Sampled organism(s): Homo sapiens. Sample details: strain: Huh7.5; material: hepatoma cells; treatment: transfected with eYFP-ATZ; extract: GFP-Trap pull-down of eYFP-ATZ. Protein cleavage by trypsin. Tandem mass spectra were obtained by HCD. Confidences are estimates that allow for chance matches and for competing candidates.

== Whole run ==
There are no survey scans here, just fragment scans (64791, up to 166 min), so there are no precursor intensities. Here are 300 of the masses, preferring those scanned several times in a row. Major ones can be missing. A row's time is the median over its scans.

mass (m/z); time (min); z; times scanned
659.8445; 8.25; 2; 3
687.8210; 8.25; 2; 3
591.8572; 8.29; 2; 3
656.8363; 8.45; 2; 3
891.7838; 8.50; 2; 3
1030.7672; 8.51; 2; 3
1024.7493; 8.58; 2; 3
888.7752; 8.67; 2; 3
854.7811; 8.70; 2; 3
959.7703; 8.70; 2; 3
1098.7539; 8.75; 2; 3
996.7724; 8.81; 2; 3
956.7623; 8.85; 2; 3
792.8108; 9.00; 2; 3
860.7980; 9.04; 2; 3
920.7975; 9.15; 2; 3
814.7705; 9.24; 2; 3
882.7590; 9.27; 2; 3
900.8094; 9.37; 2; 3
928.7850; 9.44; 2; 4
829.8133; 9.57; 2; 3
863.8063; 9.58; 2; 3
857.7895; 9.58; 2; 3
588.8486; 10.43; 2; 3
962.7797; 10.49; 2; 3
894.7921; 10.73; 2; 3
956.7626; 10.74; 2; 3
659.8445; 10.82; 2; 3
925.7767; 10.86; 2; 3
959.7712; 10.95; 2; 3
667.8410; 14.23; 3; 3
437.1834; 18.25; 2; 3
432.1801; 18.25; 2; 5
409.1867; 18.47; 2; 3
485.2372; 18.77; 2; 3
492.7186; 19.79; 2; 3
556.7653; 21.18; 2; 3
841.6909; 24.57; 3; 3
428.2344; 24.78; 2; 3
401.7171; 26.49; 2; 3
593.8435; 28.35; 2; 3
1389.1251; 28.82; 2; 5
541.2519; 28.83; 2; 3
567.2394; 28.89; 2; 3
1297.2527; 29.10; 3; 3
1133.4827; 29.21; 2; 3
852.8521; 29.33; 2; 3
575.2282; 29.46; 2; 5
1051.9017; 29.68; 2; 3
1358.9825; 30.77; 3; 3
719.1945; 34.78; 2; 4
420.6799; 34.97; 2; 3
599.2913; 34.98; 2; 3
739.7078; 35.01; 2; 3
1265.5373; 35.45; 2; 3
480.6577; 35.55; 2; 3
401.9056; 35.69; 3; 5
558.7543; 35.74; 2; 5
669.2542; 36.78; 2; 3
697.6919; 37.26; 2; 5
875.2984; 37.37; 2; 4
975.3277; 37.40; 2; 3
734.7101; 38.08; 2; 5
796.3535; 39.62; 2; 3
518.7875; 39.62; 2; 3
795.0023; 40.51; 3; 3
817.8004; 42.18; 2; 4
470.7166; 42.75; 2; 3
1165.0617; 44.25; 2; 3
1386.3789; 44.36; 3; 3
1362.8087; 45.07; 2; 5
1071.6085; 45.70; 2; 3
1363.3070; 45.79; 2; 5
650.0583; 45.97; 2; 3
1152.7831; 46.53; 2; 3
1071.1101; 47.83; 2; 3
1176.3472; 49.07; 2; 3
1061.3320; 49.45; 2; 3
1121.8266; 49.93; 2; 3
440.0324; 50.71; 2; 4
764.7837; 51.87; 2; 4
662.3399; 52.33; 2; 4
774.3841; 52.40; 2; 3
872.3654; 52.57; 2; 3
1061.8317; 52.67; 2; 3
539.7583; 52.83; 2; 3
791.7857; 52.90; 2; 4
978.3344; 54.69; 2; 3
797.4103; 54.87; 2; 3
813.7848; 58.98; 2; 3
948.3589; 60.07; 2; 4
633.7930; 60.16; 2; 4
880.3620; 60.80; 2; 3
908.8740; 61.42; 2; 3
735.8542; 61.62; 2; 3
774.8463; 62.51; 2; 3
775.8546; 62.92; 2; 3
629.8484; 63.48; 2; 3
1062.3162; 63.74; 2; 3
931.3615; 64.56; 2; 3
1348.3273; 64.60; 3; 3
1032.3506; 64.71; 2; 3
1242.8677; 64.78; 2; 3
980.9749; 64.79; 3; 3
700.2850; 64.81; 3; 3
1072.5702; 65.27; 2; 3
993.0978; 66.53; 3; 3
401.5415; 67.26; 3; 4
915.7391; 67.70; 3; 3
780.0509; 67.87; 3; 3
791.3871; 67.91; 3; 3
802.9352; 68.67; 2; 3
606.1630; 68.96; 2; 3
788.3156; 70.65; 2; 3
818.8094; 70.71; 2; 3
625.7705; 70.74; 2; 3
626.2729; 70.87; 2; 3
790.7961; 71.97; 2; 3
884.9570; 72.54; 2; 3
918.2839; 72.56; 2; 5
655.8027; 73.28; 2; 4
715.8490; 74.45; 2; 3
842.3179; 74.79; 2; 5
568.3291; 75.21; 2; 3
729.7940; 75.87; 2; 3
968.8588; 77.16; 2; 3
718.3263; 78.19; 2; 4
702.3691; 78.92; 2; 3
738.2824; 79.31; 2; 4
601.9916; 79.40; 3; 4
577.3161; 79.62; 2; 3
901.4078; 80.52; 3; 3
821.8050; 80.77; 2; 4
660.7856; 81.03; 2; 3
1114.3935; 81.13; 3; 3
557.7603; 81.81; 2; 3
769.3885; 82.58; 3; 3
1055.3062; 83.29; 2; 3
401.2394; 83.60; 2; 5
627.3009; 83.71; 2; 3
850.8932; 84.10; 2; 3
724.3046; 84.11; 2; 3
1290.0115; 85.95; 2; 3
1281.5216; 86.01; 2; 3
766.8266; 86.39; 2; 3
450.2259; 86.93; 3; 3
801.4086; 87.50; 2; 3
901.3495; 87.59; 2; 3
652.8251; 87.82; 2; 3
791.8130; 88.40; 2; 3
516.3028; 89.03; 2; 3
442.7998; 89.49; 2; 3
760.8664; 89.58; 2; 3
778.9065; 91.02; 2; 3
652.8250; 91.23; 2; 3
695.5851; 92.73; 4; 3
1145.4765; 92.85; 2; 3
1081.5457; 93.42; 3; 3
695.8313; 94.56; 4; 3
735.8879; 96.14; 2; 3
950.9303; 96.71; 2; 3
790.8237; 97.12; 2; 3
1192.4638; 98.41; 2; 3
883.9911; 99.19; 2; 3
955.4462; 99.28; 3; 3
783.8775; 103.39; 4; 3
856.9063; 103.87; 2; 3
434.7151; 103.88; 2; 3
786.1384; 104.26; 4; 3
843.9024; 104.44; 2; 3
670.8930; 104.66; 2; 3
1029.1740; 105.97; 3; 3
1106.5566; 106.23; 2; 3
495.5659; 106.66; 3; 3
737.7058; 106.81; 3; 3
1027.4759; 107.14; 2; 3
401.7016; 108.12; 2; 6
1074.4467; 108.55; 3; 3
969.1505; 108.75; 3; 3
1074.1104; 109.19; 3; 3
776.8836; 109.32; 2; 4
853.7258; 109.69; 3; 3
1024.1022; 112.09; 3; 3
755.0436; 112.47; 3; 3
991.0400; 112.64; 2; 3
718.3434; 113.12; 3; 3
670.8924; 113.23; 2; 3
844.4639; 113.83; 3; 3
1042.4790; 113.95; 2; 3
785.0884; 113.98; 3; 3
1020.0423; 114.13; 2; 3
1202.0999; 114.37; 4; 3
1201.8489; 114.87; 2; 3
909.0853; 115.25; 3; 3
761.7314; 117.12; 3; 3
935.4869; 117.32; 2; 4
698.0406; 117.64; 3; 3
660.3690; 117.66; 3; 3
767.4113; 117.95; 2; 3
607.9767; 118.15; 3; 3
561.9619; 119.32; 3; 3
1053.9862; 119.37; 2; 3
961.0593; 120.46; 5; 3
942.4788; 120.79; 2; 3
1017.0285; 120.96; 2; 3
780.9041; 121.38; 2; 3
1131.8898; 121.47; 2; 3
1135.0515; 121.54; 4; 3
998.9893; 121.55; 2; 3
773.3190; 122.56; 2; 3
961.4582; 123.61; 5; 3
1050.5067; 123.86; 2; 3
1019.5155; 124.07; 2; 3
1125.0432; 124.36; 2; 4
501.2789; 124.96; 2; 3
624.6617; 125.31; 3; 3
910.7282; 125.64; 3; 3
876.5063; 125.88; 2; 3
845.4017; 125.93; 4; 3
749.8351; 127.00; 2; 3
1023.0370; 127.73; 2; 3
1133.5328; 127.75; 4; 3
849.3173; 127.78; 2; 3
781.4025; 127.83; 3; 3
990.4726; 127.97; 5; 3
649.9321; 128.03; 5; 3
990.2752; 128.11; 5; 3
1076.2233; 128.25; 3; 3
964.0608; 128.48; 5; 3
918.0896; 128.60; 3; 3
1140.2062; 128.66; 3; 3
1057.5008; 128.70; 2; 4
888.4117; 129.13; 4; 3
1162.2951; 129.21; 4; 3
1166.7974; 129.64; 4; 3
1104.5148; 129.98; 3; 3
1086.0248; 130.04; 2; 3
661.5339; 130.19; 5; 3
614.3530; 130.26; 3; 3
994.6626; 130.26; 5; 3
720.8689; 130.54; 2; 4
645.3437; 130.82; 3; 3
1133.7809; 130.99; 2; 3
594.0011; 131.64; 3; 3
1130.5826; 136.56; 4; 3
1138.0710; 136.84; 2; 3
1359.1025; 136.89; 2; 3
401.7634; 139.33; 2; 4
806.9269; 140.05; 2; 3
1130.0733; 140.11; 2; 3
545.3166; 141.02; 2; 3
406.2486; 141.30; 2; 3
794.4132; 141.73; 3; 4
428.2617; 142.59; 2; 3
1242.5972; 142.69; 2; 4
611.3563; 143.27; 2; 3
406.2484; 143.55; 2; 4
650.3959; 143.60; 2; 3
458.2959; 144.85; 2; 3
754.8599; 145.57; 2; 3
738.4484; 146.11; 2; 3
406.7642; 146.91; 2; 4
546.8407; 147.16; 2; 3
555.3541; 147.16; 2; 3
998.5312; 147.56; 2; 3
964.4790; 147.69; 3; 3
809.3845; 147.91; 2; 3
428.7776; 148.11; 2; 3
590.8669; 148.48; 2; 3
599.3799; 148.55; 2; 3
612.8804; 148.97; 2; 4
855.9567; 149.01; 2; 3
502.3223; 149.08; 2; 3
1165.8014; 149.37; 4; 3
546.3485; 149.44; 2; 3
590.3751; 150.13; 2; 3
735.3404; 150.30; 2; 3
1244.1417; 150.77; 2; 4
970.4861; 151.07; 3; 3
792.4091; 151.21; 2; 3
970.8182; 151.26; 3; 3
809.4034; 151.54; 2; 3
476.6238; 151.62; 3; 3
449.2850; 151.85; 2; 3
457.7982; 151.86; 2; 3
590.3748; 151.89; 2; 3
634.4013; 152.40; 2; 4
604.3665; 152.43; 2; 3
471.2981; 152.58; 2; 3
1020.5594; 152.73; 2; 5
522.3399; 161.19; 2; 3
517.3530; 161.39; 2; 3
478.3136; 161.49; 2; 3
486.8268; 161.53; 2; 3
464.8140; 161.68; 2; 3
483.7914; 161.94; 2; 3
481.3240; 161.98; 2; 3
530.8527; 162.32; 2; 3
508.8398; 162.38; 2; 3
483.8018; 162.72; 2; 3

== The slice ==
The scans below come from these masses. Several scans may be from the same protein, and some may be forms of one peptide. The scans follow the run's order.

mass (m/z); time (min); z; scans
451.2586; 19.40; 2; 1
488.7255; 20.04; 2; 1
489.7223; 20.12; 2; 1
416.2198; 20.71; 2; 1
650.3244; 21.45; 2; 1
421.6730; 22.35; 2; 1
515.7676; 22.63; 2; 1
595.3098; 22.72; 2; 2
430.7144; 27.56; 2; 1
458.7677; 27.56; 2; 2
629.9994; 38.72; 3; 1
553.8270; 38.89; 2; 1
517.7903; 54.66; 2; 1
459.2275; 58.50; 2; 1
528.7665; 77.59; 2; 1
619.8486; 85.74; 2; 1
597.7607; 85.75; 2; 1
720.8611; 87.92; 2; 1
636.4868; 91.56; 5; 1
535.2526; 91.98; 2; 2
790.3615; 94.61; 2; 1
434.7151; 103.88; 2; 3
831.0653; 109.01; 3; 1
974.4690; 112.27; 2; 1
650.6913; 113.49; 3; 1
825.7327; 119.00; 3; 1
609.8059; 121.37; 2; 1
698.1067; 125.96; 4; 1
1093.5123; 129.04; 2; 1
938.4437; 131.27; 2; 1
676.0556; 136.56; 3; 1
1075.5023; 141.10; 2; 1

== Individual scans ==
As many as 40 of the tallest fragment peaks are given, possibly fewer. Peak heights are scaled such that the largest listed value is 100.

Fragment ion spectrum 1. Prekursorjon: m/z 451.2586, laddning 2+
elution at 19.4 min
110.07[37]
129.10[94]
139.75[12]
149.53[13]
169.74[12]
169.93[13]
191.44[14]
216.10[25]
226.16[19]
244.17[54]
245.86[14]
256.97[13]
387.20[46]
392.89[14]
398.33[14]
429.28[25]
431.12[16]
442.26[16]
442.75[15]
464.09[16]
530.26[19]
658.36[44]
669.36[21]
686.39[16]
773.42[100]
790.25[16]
Matches:
1. KSQEGKPK: confident, 99%
Source protein: Calpastatin (CAST, P20810)
Assignments:
129.10	y1-18
216.10	int(SQ)
226.16	y2-18
244.17	y2
429.28	y4
442.26	prec-18^2+
442.75	prec-17^2+
530.26	b5
658.36	b6
669.36	y6-17
686.39	y6
773.42	y7

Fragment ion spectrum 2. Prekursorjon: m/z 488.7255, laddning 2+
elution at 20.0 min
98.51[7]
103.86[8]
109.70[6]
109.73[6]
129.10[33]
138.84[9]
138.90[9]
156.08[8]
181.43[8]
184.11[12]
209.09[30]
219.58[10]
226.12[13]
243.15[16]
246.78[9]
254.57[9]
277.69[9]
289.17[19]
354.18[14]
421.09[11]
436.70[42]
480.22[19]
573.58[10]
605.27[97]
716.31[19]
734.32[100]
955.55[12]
Matches:
1. NKEGSGDGGR: probable, 90%
Source protein: Threonine--tRNA ligase 1, cytoplasmic (TARS1, P26639)
Assignments:
226.12	b2-17
243.15	b2
289.17	y3
354.18	b3-18
480.22	prec-17^2+
605.27	y7
734.32	y8

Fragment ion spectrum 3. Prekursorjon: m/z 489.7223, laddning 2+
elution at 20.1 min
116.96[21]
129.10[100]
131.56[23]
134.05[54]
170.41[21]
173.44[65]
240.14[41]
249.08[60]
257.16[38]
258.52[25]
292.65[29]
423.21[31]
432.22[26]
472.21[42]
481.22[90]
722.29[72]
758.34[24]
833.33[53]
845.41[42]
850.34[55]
Matches:
1. KQKTDEDD: confident, 99%
Source protein: Prothymosin alpha (PTMA, P06454)
Assignments:
134.05	y1
240.14	b2-17
249.08	y2
257.16	b2
292.65	b5-17^2+
423.21	b7^2+
481.22	prec-17^2+
722.29	y6
833.33	y7-17
845.41	b7
850.34	y7

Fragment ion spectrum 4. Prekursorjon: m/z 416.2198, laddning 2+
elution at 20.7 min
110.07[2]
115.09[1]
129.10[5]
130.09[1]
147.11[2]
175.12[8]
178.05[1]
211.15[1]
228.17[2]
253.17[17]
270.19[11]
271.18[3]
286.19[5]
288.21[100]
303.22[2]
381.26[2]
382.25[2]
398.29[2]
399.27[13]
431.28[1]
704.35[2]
Matches:
1. EAAEAGRK: probable, 90%
Source protein: Unconventional myosin-XVIIIa (MYO18A, Q92614)
Assignments:
129.10	y1-18
130.09	y1-17
147.11	y1
286.19	y2-17
303.22	y2
431.28	y4

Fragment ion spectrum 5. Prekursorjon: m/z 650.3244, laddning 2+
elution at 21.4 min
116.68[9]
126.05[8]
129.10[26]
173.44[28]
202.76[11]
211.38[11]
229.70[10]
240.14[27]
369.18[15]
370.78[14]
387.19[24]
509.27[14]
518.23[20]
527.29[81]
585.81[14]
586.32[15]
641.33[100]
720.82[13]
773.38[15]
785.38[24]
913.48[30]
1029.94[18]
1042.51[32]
Matches:
1. EKEKEEPPGEK: confident, 99%
Source protein: Mitochondrial inner membrane m-AAA protease component AFG3L2 (AFG3L2, Q9Y4W6)
Assignments:
129.10	y1-18
240.14	b2-18
369.18	b3-18
387.19	b3
509.27	y5-18
527.29	y5
585.81	y10^2+
586.32	y10^2+ 13C
641.33	prec-18^2+
773.38	b6
785.38	y7
913.48	y8
1042.51	y9

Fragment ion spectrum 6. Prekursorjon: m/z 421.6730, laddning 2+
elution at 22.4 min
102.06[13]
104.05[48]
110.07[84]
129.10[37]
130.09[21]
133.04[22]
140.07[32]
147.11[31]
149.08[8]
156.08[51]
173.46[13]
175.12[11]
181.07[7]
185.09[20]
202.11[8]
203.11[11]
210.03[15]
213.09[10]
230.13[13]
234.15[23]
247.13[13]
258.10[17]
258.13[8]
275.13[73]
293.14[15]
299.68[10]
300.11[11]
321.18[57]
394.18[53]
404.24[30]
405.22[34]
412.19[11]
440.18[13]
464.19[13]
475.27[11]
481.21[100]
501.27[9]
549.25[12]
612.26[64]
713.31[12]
Matches:
1. ETMC(+57.02)SSK: confident, 99%
Source protein: Unconventional myosin-Ic (MYO1C, O00159)
Assignments:
102.06	a1
104.05	M immonium
129.10	y1-18
130.09	y1-17
133.04	C(cam) immonium
147.11	y1
203.11	a2
213.09	b2-18
234.15	y2
321.18	y3
464.19	y4-17
481.21	y4
612.26	y5
713.31	y6

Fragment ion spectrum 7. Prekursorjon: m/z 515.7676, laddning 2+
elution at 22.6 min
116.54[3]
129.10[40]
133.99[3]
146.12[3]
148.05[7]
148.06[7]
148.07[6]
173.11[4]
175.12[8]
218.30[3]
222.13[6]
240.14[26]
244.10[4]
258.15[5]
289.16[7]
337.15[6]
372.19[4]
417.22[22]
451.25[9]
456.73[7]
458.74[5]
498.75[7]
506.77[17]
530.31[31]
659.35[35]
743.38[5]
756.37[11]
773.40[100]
Matches:
1. EKNEIQNR: confident, 99%
Source protein: Unconventional myosin-XVIIIa (MYO18A, Q92614)
Assignments:
175.12	y1
240.14	b2-18
244.10	int(NE)
258.15	b2
289.16	y2
372.19	b3
417.22	y3
451.25	y7^2+
506.77	prec-18^2+
530.31	y4
659.35	y5
756.37	y6-17
773.40	y6

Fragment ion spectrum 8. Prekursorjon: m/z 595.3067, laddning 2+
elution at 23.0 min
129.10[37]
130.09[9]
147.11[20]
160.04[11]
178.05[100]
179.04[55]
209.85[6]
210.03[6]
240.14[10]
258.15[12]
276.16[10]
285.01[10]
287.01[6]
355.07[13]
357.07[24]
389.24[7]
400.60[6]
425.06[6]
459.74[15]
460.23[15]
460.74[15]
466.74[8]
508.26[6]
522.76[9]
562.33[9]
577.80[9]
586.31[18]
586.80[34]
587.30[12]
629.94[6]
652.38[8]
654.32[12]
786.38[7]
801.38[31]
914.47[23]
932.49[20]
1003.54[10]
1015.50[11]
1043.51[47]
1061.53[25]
Matches:
1. KEEREEIEK: confident, 99%
Source protein: LIM domain only protein 7 (LMO7, Q8WWI1)
Assignments:
129.10	y1-18
130.09	y1-17
147.11	y1
240.14	b2-18
258.15	b2
276.16	y2
389.24	y3
466.74	y7^2+
522.76	y8-17^2+
586.31	prec-18^2+
586.80	prec-17^2+
654.32	b5-18
801.38	b6
914.47	b7
932.49	y7
1043.51	b8
1061.53	y8

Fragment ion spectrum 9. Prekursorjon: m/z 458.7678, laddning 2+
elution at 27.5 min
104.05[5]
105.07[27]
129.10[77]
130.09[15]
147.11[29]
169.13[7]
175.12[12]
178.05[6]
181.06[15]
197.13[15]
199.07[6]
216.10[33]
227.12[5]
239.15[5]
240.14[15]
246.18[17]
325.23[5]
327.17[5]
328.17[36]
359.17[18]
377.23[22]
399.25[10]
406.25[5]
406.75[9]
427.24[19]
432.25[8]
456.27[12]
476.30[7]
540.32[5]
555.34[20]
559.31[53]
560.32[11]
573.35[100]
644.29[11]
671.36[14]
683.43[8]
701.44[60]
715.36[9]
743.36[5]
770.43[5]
Matches:
1. SQKPVMVK: confident, 99%
Source protein: Large ribosomal subunit protein eL28 (RPL28, P46779)
Assignments:
104.05	M immonium
129.10	y1-18
130.09	y1-17
147.11	y1
169.13	int(PV-28)
197.13	int(PV)
199.07	b2-17
216.10	b2
246.18	y2
325.23	int(KPV)
327.17	b3-17
328.17	int(PVM)
377.23	y3
406.75	y7-17^2+
427.24	int(PVMV)
456.27	int(KPVM)
476.30	y4
540.32	b5
573.35	y5
671.36	b6
701.44	y6
770.43	b7

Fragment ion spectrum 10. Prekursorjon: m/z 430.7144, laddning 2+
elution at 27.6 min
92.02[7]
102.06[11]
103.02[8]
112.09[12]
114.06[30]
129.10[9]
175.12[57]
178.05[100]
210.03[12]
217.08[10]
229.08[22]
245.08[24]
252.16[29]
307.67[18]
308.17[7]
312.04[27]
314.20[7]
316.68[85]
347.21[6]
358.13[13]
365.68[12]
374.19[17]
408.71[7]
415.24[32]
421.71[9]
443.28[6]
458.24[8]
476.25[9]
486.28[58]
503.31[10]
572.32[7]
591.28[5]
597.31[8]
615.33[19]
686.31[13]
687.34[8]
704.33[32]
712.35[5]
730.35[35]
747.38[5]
Matches:
1. (+42.01)-ADEATRR: probable, 95%
Source protein: Ubiquitin-fold modifier-conjugating enzyme 1 (UFC1, Q9Y3C8)
Assignments:
102.06	E immonium
112.09	R-17 immonium
114.06	b1
175.12	y1
217.08	int(DE-28)
229.08	b2
245.08	int(DE)
252.16	y4^2+
307.67	y5-18^2+
308.17	y5-17^2+
314.20	y2-17
316.68	y5^2+
358.13	b3
365.68	y6-17^2+
374.19	y6^2+
415.24	y3-17
421.71	prec-18^2+
458.24	int(EATR)
486.28	y4-17
503.31	y4
615.33	y5-17
686.31	b6
730.35	y6-17
747.38	y6

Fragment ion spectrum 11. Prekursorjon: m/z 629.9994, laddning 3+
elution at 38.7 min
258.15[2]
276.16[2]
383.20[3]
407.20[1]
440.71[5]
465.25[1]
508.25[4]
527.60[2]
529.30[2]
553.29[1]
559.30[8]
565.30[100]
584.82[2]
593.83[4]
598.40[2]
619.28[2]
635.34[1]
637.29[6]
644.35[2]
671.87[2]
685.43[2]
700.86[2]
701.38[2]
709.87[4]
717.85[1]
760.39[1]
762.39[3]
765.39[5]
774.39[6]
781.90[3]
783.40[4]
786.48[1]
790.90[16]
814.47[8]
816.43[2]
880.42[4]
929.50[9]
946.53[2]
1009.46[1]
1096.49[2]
Matches:
1. SGLGLHSSFSRVMIGSPR: possible, 60%
Source protein: Zinc finger and BTB domain-containing protein 5 (ZBTB5, O15062), if the peptide is right
Assignments:
258.15	b3
529.30	y5
565.30	b6
765.39	b15^2+

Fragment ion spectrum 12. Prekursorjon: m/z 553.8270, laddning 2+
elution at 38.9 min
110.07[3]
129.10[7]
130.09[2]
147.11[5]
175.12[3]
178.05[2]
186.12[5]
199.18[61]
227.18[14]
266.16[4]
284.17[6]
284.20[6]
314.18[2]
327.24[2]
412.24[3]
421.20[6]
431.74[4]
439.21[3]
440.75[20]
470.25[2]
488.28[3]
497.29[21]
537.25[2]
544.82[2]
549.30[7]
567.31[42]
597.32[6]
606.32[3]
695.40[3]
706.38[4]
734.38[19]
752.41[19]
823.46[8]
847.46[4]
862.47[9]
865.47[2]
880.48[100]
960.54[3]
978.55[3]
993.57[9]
Matches:
1. IIGAGKPWHK: confident, 99%
Source protein: Cysteine and glycine-rich protein 2 (CSRP2, Q16527)
Assignments:
110.07	H immonium
129.10	y1-18
130.09	y1-17
147.11	y1
186.12	int(GK)
199.18	a2
227.18	b2
266.16	y2-18
284.17	y2
284.20	b3
314.18	int(GAGK)
412.24	y7^2+
421.20	int(PWH)
440.75	y8^2+
470.25	y3
497.29	y9^2+
544.82	prec-18^2+
549.30	y4-18
567.31	y4
695.40	y5
823.46	y7
880.48	y8
960.54	b9
993.57	y9

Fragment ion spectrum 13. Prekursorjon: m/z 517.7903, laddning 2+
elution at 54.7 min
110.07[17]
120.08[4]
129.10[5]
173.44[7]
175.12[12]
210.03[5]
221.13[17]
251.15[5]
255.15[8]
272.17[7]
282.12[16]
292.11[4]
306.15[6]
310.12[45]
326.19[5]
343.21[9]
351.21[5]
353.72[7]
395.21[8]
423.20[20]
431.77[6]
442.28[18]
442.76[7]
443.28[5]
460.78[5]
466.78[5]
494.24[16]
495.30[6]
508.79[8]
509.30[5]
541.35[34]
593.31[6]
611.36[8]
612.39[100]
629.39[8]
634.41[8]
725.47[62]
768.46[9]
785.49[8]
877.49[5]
Matches:
1. DHVALQVPR: likely, 75%
Source protein: Protein chibby homolog 2 (CBY2, Q8NA61), if the peptide is right
Assignments:
110.07	H immonium
175.12	y1
255.15	y2-17
272.17	y2
395.21	a4
423.20	b4
508.79	prec-18^2+
612.39	y5

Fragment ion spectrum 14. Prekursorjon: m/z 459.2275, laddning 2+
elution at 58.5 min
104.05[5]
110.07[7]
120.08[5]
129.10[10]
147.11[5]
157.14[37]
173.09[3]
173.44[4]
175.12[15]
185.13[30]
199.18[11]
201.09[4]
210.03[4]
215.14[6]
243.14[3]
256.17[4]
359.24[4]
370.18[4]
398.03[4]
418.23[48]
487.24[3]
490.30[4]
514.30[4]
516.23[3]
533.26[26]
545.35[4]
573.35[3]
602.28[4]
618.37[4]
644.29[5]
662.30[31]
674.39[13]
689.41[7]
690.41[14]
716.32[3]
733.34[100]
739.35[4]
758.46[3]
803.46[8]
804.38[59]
Matches:
1. LAAEDGWR: confident, 99%
Source protein: Coronin-2A (CORO2A, Q92828)
Assignments:
157.14	a2
173.09	int(AE-28)
175.12	y1
185.13	b2
201.09	int(AE)
256.17	b3
418.23	y3
516.23	y4-17
533.26	y4
644.29	y5-18
662.30	y5
716.32	y6-17
733.34	y6
804.38	y7

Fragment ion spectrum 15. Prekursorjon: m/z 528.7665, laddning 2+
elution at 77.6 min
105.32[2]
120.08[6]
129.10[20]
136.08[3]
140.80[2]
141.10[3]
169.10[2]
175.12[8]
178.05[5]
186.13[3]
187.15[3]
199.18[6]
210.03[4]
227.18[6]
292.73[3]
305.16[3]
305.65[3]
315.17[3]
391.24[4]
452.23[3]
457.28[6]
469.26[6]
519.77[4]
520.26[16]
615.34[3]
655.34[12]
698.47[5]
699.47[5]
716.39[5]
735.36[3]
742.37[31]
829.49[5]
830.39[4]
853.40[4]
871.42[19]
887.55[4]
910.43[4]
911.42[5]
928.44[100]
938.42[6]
Matches:
1. KGESWFFR: confident, 99%
Source protein: Protein transport protein Sec16A (SEC16A, O15027)
Assignments:
120.08	F immonium
169.10	b2-17
175.12	y1
186.13	b2
305.16	y2-17
315.17	b3
452.23	y3-17
469.26	y3
519.77	prec-18^2+
520.26	prec-17^2+
655.34	y4
735.36	b6
742.37	y5
871.42	y6
910.43	y7-18
928.44	y7

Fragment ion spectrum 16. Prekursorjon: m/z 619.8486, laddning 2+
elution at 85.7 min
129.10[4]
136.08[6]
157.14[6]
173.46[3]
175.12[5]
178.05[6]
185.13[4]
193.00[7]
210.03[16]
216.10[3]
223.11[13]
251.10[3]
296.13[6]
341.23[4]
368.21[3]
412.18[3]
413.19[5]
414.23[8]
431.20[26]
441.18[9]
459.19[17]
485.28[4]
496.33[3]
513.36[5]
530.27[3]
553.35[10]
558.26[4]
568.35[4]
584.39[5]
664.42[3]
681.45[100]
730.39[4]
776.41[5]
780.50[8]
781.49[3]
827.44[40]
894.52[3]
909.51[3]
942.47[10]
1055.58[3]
Matches:
1. (-17.03)-QPSYVPAPLRK: confident, 99%
Source protein: LIM domain only protein 7 (LMO7, Q8WWI1)
Assignments:
129.10	y1-18
136.08	Y immonium
223.11	int(SY-28)
251.10	int(SY)
296.13	b3
341.23	y6^2+
431.20	a4
441.18	b4-18
459.19	b4
496.33	y4-17
513.36	y4
530.27	a5
558.26	b5
584.39	y5
664.42	y6-17
681.45	y6
780.50	y7

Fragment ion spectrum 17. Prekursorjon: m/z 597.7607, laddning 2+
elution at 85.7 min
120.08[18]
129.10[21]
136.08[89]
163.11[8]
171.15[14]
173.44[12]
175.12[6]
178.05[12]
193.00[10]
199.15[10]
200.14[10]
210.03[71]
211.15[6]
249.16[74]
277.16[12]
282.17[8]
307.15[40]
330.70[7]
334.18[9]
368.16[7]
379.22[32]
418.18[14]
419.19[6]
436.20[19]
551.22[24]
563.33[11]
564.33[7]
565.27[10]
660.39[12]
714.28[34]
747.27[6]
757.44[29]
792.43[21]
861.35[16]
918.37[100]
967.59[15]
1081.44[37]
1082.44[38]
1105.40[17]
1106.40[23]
Matches:
1. IYGFYDEC(+57.02)K: confident, 99%
Source protein: Serine/threonine-protein phosphatase PP1-alpha catalytic subunit (PPP1CA, P62136) (or a close relative)
Assignments:
120.08	F immonium
129.10	y1-18
136.08	Y immonium
249.16	a2
277.16	b2
307.15	y2
334.18	b3
418.18	y3-18
551.22	y4
714.28	y5
861.35	y6
918.37	y7
1081.44	y8
1082.44	y8 13C

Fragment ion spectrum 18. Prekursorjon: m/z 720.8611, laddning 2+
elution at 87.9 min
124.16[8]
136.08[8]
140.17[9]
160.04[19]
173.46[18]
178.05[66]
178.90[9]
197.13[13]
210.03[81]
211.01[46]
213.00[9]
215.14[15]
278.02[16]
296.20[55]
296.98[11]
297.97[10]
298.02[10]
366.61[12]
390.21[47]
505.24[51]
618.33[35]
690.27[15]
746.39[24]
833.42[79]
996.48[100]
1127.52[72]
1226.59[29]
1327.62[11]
Matches:
1. LTVMYSQIN(+0.98)GASR: confident, 99%
Source protein: E3 ubiquitin/ISG15 ligase TRIM25 (TRIM25, Q14258)
Assignments:
136.08	Y immonium
197.13	b2-18
215.14	b2
296.20	b3-18
390.21	y4
505.24	y5
618.33	y6
746.39	y7
833.42	y8
996.48	y9
1127.52	y10
1226.59	y11

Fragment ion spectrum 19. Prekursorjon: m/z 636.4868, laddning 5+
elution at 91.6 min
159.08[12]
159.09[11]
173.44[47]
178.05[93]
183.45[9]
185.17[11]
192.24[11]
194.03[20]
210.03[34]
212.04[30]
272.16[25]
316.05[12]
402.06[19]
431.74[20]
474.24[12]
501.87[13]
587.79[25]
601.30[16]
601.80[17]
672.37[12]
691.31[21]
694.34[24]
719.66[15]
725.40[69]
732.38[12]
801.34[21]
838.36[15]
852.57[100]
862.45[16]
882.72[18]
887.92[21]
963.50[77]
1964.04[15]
Matches:
1. TGLVYDQNMMNHC(+57.02)NLWDSHHPEVPQR: probable, 90%
Source protein: Protein deacetylase HDAC6 (HDAC6, Q9UBN7)
Assignments:
159.08	b2
159.09	W immonium
272.16	b3
431.74	y7^2+
601.30	y10^2+
601.80	y10^2+ 13C
694.34	y11^2+
719.66	y17^3+
725.40	y6
801.34	y19^3+
862.45	y7
887.92	y14^2+

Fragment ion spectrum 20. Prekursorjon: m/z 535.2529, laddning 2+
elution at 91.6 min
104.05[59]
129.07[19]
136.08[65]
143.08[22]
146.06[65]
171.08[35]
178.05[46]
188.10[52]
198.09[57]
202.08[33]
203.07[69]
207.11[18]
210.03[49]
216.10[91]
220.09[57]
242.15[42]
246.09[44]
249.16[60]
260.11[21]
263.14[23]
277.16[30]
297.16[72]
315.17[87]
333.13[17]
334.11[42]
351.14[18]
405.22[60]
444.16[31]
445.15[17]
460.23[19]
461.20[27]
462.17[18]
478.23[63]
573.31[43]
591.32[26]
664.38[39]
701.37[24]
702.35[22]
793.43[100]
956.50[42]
Matches:
1. NTVYLQMNS: confident, 99%
Source protein: Immunoglobulin alpha-2 heavy chain (P0DOX2)
Assignments:
104.05	M immonium
136.08	Y immonium
188.10	a2
198.09	b2-18
202.08	y2-18
203.07	y2-17
216.10	b2
220.09	y2
242.15	int(LQ)
246.09	int(MN)
249.16	int(YL-28)
260.11	int(QM)
263.14	int(VY)
277.16	int(YL)
297.16	b3-18
315.17	b3
333.13	y3-18
334.11	y3-17
351.14	y3
405.22	int(YLQ)
460.23	b4-18
478.23	b4
573.31	b5-18
591.32	b5
701.37	b6-18
702.35	b6-17

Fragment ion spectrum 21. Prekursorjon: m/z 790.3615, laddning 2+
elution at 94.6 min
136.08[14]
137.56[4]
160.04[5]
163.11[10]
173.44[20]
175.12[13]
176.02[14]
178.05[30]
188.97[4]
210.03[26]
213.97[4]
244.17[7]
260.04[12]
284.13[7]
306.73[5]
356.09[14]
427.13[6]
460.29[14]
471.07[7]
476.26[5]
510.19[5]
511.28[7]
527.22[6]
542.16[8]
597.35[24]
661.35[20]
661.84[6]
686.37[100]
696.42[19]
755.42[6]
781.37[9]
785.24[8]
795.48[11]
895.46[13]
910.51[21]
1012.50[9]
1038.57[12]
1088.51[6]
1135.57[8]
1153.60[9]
Matches:
1. C(+39.99)DPADQDVVHTALR: likely, 75%
Source protein: Mitochondrial coenzyme A diphosphatase NUDT8 (NUDT8, Q8WV74), if the peptide is right
Assignments:
175.12	y1
284.13	int(DPA)
356.09	b3
427.13	b4
460.29	y4
511.28	y9-17^2+
542.16	b5
597.35	y5
661.35	y12^2+
696.42	y6
781.37	prec-18^2+
785.24	b7
795.48	y7
910.51	y8
1038.57	y9
1135.57	y10-18
1153.60	y10

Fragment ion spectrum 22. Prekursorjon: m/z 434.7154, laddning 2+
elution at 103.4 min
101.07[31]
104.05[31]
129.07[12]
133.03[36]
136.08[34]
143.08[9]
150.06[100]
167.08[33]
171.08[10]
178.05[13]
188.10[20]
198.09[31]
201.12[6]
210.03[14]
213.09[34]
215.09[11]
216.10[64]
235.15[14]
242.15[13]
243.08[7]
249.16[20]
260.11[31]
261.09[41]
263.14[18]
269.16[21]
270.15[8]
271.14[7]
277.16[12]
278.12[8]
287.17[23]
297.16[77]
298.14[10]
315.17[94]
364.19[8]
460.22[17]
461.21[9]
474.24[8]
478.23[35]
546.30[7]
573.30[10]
Compared with scan 20, this peptide measures about 201.07 Da lighter. Recurring here: that scan's b2, b3 and b4. Moved by the same mass: that scan's y3 to 150.06 (y1 here).
Matches:
1. NTVYLQM: confident, 99%
Source protein: Immunoglobulin alpha-2 heavy chain (P0DOX2)
Assignments:
101.07	Q immonium
104.05	M immonium
136.08	Y immonium
150.06	y1
188.10	a2
198.09	b2-18
201.12	int(TV)
216.10	b2
235.15	int(VY-28)
242.15	int(LQ)
249.16	int(YL-28)
260.11	y2-18
261.09	y2-17
263.14	int(VY)
277.16	int(YL)
278.12	y2
287.17	a3
297.16	b3-18
298.14	b3-17
315.17	b3
364.19	int(TVY)
460.22	b4-18
478.23	b4
573.30	b5-18

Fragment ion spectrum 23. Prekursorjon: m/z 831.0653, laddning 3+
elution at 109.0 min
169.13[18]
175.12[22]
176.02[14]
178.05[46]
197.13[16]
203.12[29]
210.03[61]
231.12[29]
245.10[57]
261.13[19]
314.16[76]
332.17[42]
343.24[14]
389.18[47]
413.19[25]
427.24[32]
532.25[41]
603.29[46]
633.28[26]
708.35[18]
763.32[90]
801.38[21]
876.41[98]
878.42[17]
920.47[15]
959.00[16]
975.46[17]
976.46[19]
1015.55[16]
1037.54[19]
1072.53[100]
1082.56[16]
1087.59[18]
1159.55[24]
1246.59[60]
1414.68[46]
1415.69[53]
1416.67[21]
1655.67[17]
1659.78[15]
Matches:
1. VMTIPYQPM(+15.99)PASSPVIC(+57.02)AGGQDR: confident, 99%
Source protein: Poly(rC)-binding protein 1 (PCBP1, Q15365)
Assignments:
169.13	int(PV-28)
175.12	y1
197.13	int(PV)
203.12	a2
231.12	b2
245.10	int(PM(+15.99))
261.13	int(PY)
314.16	b3-18
332.17	b3
389.18	int(PYQ)
413.19	int(PM(+15.99)PA)
427.24	b4-18
532.25	y5
603.29	y6
633.28	int(PYQPM(+15.99))
763.32	y7
876.41	y8
1072.53	y10
1159.55	y11
1246.59	y12
1414.68	y14
1415.69	y14 13C

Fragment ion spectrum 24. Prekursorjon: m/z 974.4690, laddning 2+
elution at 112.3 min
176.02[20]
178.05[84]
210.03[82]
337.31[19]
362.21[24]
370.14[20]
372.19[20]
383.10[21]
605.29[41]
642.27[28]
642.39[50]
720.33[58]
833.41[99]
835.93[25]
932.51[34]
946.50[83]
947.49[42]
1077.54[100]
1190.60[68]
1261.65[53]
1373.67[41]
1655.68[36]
Matches:
1. AVENGSEALMILDDQTNK: probable, 90%
Source protein: Disabled homolog 2 (DAB2, P98082)
Assignments:
362.21	y3
605.29	y5
720.33	y6
833.41	y7
946.50	y8
1077.54	y9
1190.60	y10
1261.65	y11
1373.67	y12-17

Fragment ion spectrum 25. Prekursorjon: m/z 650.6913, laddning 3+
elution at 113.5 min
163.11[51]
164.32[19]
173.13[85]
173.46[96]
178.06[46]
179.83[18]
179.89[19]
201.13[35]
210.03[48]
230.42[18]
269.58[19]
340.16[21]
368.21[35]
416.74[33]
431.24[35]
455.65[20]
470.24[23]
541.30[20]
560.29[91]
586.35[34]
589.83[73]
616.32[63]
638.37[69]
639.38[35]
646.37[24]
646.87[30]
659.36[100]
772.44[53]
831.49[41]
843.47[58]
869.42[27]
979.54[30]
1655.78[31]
Matches:
1. LARPAEPPFQALVEAAGGR: confident, 99%
Source protein: Uncharacterized protein C2orf72 (C2orf72, A6NCS6)
Assignments:
368.21	b7^2+
416.74	b8^2+
431.24	y5
470.24	int(PPFQ)
560.29	y6
589.83	b11^2+
638.37	b6
646.37	b12^2+
646.87	b12^2+ 13C
659.36	y7
772.44	y8
843.47	y9
979.54	b9

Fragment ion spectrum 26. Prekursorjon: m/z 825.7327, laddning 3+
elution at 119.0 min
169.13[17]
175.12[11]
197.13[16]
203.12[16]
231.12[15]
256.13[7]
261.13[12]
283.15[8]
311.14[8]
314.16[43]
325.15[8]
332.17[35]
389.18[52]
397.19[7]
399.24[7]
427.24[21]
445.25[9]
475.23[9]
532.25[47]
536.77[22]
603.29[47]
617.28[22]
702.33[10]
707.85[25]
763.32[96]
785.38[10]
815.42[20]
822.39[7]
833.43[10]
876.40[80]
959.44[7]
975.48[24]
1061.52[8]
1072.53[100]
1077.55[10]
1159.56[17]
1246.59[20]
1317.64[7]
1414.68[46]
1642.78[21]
Compared with scan 23, the neutral mass is about 16.00 Da lighter. Recurring here: scan 23's y5, y6, y7, y8, y10, y11, y12 and y14.
Matches:
1. VMTIPYQPMPASSPVIC(+57.02)AGGQDR: confident, 99%
Source protein: Poly(rC)-binding protein 1 (PCBP1, Q15365)
Assignments:
169.13	int(PV-28)
175.12	y1
197.13	int(PV)
203.12	a2
231.12	b2
256.13	int(PAS)
261.13	int(PY)
314.16	b3-18
332.17	b3
389.18	int(PYQ)
397.19	int(PMPA)
427.24	b4-18
445.25	b4
475.23	y4
532.25	y5
536.77	y10^2+
603.29	y6
617.28	int(PYQPM)
707.85	y14^2+
763.32	y7
815.42	b7-18
833.43	b7
876.40	y8
975.48	y9
1061.52	b9
1072.53	y10
1159.56	y11
1246.59	y12
1317.64	y13
1414.68	y14
1642.78	y16

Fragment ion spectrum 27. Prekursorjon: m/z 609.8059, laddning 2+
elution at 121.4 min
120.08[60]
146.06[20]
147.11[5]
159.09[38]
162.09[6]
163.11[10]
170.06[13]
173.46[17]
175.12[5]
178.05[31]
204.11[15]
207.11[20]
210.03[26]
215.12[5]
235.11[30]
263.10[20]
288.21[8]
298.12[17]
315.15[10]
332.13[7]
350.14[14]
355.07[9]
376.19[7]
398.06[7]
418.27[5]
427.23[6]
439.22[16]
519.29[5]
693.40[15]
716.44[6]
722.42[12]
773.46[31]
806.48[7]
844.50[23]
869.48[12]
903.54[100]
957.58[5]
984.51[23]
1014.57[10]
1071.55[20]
Matches:
1. FSDFLGLYEK: confident, 99%
Source protein: Sorting nexin-1 (SNX1, Q13596)
Assignments:
120.08	F immonium
147.11	y1
207.11	a2
235.11	b2
332.13	b3-18
350.14	b3
439.22	y3
722.42	y6
869.48	y7
984.51	y8
1071.55	y9
Likely also present: DFLAGGVAAAISK, 2+, precursor 610.34. Ions: b2 263.10, b3 376.19, y4 418.27, y8 716.44, y9 773.46, y10 844.50, y11 957.58

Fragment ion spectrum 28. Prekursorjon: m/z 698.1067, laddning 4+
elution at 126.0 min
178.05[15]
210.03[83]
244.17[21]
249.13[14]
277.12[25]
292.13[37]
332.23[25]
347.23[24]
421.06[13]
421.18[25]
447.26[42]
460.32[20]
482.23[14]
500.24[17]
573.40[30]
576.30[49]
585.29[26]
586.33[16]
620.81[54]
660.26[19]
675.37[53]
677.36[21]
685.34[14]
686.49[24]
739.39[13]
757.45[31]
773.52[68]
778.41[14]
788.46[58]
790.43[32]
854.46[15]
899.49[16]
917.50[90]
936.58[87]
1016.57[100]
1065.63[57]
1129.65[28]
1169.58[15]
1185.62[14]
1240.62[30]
Matches: none found

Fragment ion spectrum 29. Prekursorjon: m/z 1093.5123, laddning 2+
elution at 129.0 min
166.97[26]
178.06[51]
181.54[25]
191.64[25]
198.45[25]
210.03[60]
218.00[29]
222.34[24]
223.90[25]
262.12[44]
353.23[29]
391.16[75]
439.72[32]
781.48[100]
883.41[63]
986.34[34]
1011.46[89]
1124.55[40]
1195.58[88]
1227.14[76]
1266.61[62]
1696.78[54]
Matches:
1. FNEVSSQQAAIQAYEDMVR: probable, 90%
Source protein: Ferroptosis suppressor protein 1 (AIFM2, Q9BRQ8)
Assignments:
262.12	b2
391.16	b3
883.41	y7
1011.46	y8
1124.55	y9
1195.58	y10
1266.61	y11
1696.78	y15

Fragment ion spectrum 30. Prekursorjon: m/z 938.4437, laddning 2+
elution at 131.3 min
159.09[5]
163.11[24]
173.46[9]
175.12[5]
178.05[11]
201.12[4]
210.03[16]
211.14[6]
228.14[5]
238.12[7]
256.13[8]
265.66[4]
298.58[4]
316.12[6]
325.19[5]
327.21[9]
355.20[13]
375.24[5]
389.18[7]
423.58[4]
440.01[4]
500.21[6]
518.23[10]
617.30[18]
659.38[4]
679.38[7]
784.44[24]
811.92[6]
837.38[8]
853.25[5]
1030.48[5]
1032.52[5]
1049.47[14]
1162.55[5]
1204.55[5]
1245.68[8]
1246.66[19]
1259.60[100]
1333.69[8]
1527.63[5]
Matches:
1. FDPSAVPLPDTDMDSLR: probable, 90%
Source protein: tRNA (cytosine(72)-C(5))-methyltransferase NSUN6 (NSUN6, Q8TEA1)
Assignments:
175.12	y1
201.12	int(SL)
211.14	int(PL)
238.12	int(PSA-18)
256.13	int(PSA)
355.20	int(PSAV)
375.24	y3
500.21	b5-18
518.23	b5
617.30	b6
837.38	y7
1049.47	y9
1162.55	y10
1259.60	y11

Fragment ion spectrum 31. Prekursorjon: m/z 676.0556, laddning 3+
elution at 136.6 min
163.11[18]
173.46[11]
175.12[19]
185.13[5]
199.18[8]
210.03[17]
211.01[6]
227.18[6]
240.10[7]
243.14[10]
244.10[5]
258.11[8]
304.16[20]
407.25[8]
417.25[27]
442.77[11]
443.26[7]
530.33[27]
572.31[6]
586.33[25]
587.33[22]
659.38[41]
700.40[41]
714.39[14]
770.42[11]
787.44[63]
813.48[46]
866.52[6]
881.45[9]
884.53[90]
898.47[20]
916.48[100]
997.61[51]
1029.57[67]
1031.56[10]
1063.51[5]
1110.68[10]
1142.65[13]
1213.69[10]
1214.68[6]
Matches:
1. KTSQAALLALLEQELIER: confident, 99%
Source protein: Serine/threonine-protein phosphatase 4 regulatory subunit 1 (PPP4R1, Q8TF05)
Assignments:
175.12	y1
185.13	int(AL)
199.18	int(LL-28)
227.18	int(LL)
240.10	int(EQ-18)
243.14	int(LE)
258.11	int(EQ)
304.16	y2
407.25	b8^2+
417.25	y3
442.77	b9^2+
530.33	y4
659.38	y5
700.40	b7
770.42	y6-17
787.44	y6
813.48	b8
866.52	b9-18
884.53	b9
898.47	y7-18
916.48	y7
997.61	b10
1029.57	y8
1142.65	y9
1213.69	y10

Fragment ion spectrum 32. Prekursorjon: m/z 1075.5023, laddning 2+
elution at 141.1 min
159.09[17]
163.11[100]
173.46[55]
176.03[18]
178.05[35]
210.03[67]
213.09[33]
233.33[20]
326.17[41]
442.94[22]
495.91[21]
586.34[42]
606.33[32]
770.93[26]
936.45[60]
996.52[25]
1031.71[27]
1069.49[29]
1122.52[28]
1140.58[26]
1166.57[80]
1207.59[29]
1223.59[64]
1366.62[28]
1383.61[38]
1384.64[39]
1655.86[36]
Matches:
1. ETLFYIC(+57.02)GPPPMTDFFSK: possible, 60%
Source protein: Oxidoreductase NAD-binding domain-containing protein 1 (OXNAD1, Q96HP4), if the peptide is right
Assignments:
213.09	b2-18
326.17	b3-18
1069.49	y9
1166.57	y10
1223.59	y11
1383.61	y12

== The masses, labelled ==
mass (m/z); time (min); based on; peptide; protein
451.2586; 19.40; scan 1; KSQEGKPK; CAST
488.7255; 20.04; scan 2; NKEGSGDGGR; TARS1
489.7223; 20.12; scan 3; KQKTDEDD; PTMA
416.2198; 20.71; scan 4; EAAEAGRK; MYO18A
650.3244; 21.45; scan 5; EKEKEEPPGEK; AFG3L2
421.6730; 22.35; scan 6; ETMC(+57.02)SSK; MYO1C
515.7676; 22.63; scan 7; EKNEIQNR; MYO18A
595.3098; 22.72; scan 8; KEEREEIEK; LMO7
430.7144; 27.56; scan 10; (+42.01)-ADEATRR; UFC1
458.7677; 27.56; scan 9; SQKPVMVK; RPL28
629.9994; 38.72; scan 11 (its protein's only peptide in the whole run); SGLGLHSSFSRVMIGSPR (uncertain); ZBTB5, if the peptide is right (rests on one peptide)
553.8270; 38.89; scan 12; IIGAGKPWHK; CSRP2
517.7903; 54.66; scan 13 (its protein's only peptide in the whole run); DHVALQVPR (uncertain); CBY2, if the peptide is right (rests on one peptide)
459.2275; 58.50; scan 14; LAAEDGWR; CORO2A
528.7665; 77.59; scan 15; KGESWFFR; SEC16A
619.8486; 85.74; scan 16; (-17.03)-QPSYVPAPLRK; LMO7
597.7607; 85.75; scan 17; IYGFYDEC(+57.02)K; PPP1CA (or a close relative)
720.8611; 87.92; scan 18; LTVMYSQIN(+0.98)GASR; TRIM25
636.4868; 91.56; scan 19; TGLVYDQNMMNHC(+57.02)NLWDSHHPEVPQR; HDAC6
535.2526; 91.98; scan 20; NTVYLQMNS; Immunoglobulin alpha-2 heavy chain (P0DOX2)
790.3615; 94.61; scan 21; C(+39.99)DPADQDVVHTALR (uncertain); NUDT8, if the peptide is right
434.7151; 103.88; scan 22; NTVYLQM; Immunoglobulin alpha-2 heavy chain (P0DOX2)
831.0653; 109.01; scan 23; VMTIPYQPM(+15.99)PASSPVIC(+57.02)AGGQDR; PCBP1
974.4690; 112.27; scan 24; AVENGSEALMILDDQTNK; DAB2
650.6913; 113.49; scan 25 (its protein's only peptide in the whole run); LARPAEPPFQALVEAAGGR; C2orf72 (rests on one peptide)
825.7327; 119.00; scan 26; VMTIPYQPMPASSPVIC(+57.02)AGGQDR; PCBP1
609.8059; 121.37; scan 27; FSDFLGLYEK; SNX1
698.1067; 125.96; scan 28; not assigned; -
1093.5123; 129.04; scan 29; FNEVSSQQAAIQAYEDMVR; AIFM2
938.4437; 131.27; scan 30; FDPSAVPLPDTDMDSLR; NSUN6
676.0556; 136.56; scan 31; KTSQAALLALLEQELIER; PPP4R1
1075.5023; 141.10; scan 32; ETLFYIC(+57.02)GPPPMTDFFSK (uncertain); OXNAD1, if the peptide is right

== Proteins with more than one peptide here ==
- Scans 4 and 7: 2 peptides of Unconventional myosin-XVIIIa (MYO18A, Q92614). These scans cover residues 680-687 and 1740-1747 of its 2054 residues.
- Scans 8 and 16: 2 peptides of LIM domain only protein 7 (LMO7, Q8WWI1). These scans cover residues 320-330 and 760-768 of its 1683 residues.
- Scans 20 and 22: 2 peptides of Immunoglobulin alpha-2 heavy chain (P0DOX2). These scans cover residues 76-84 of its 455 residues.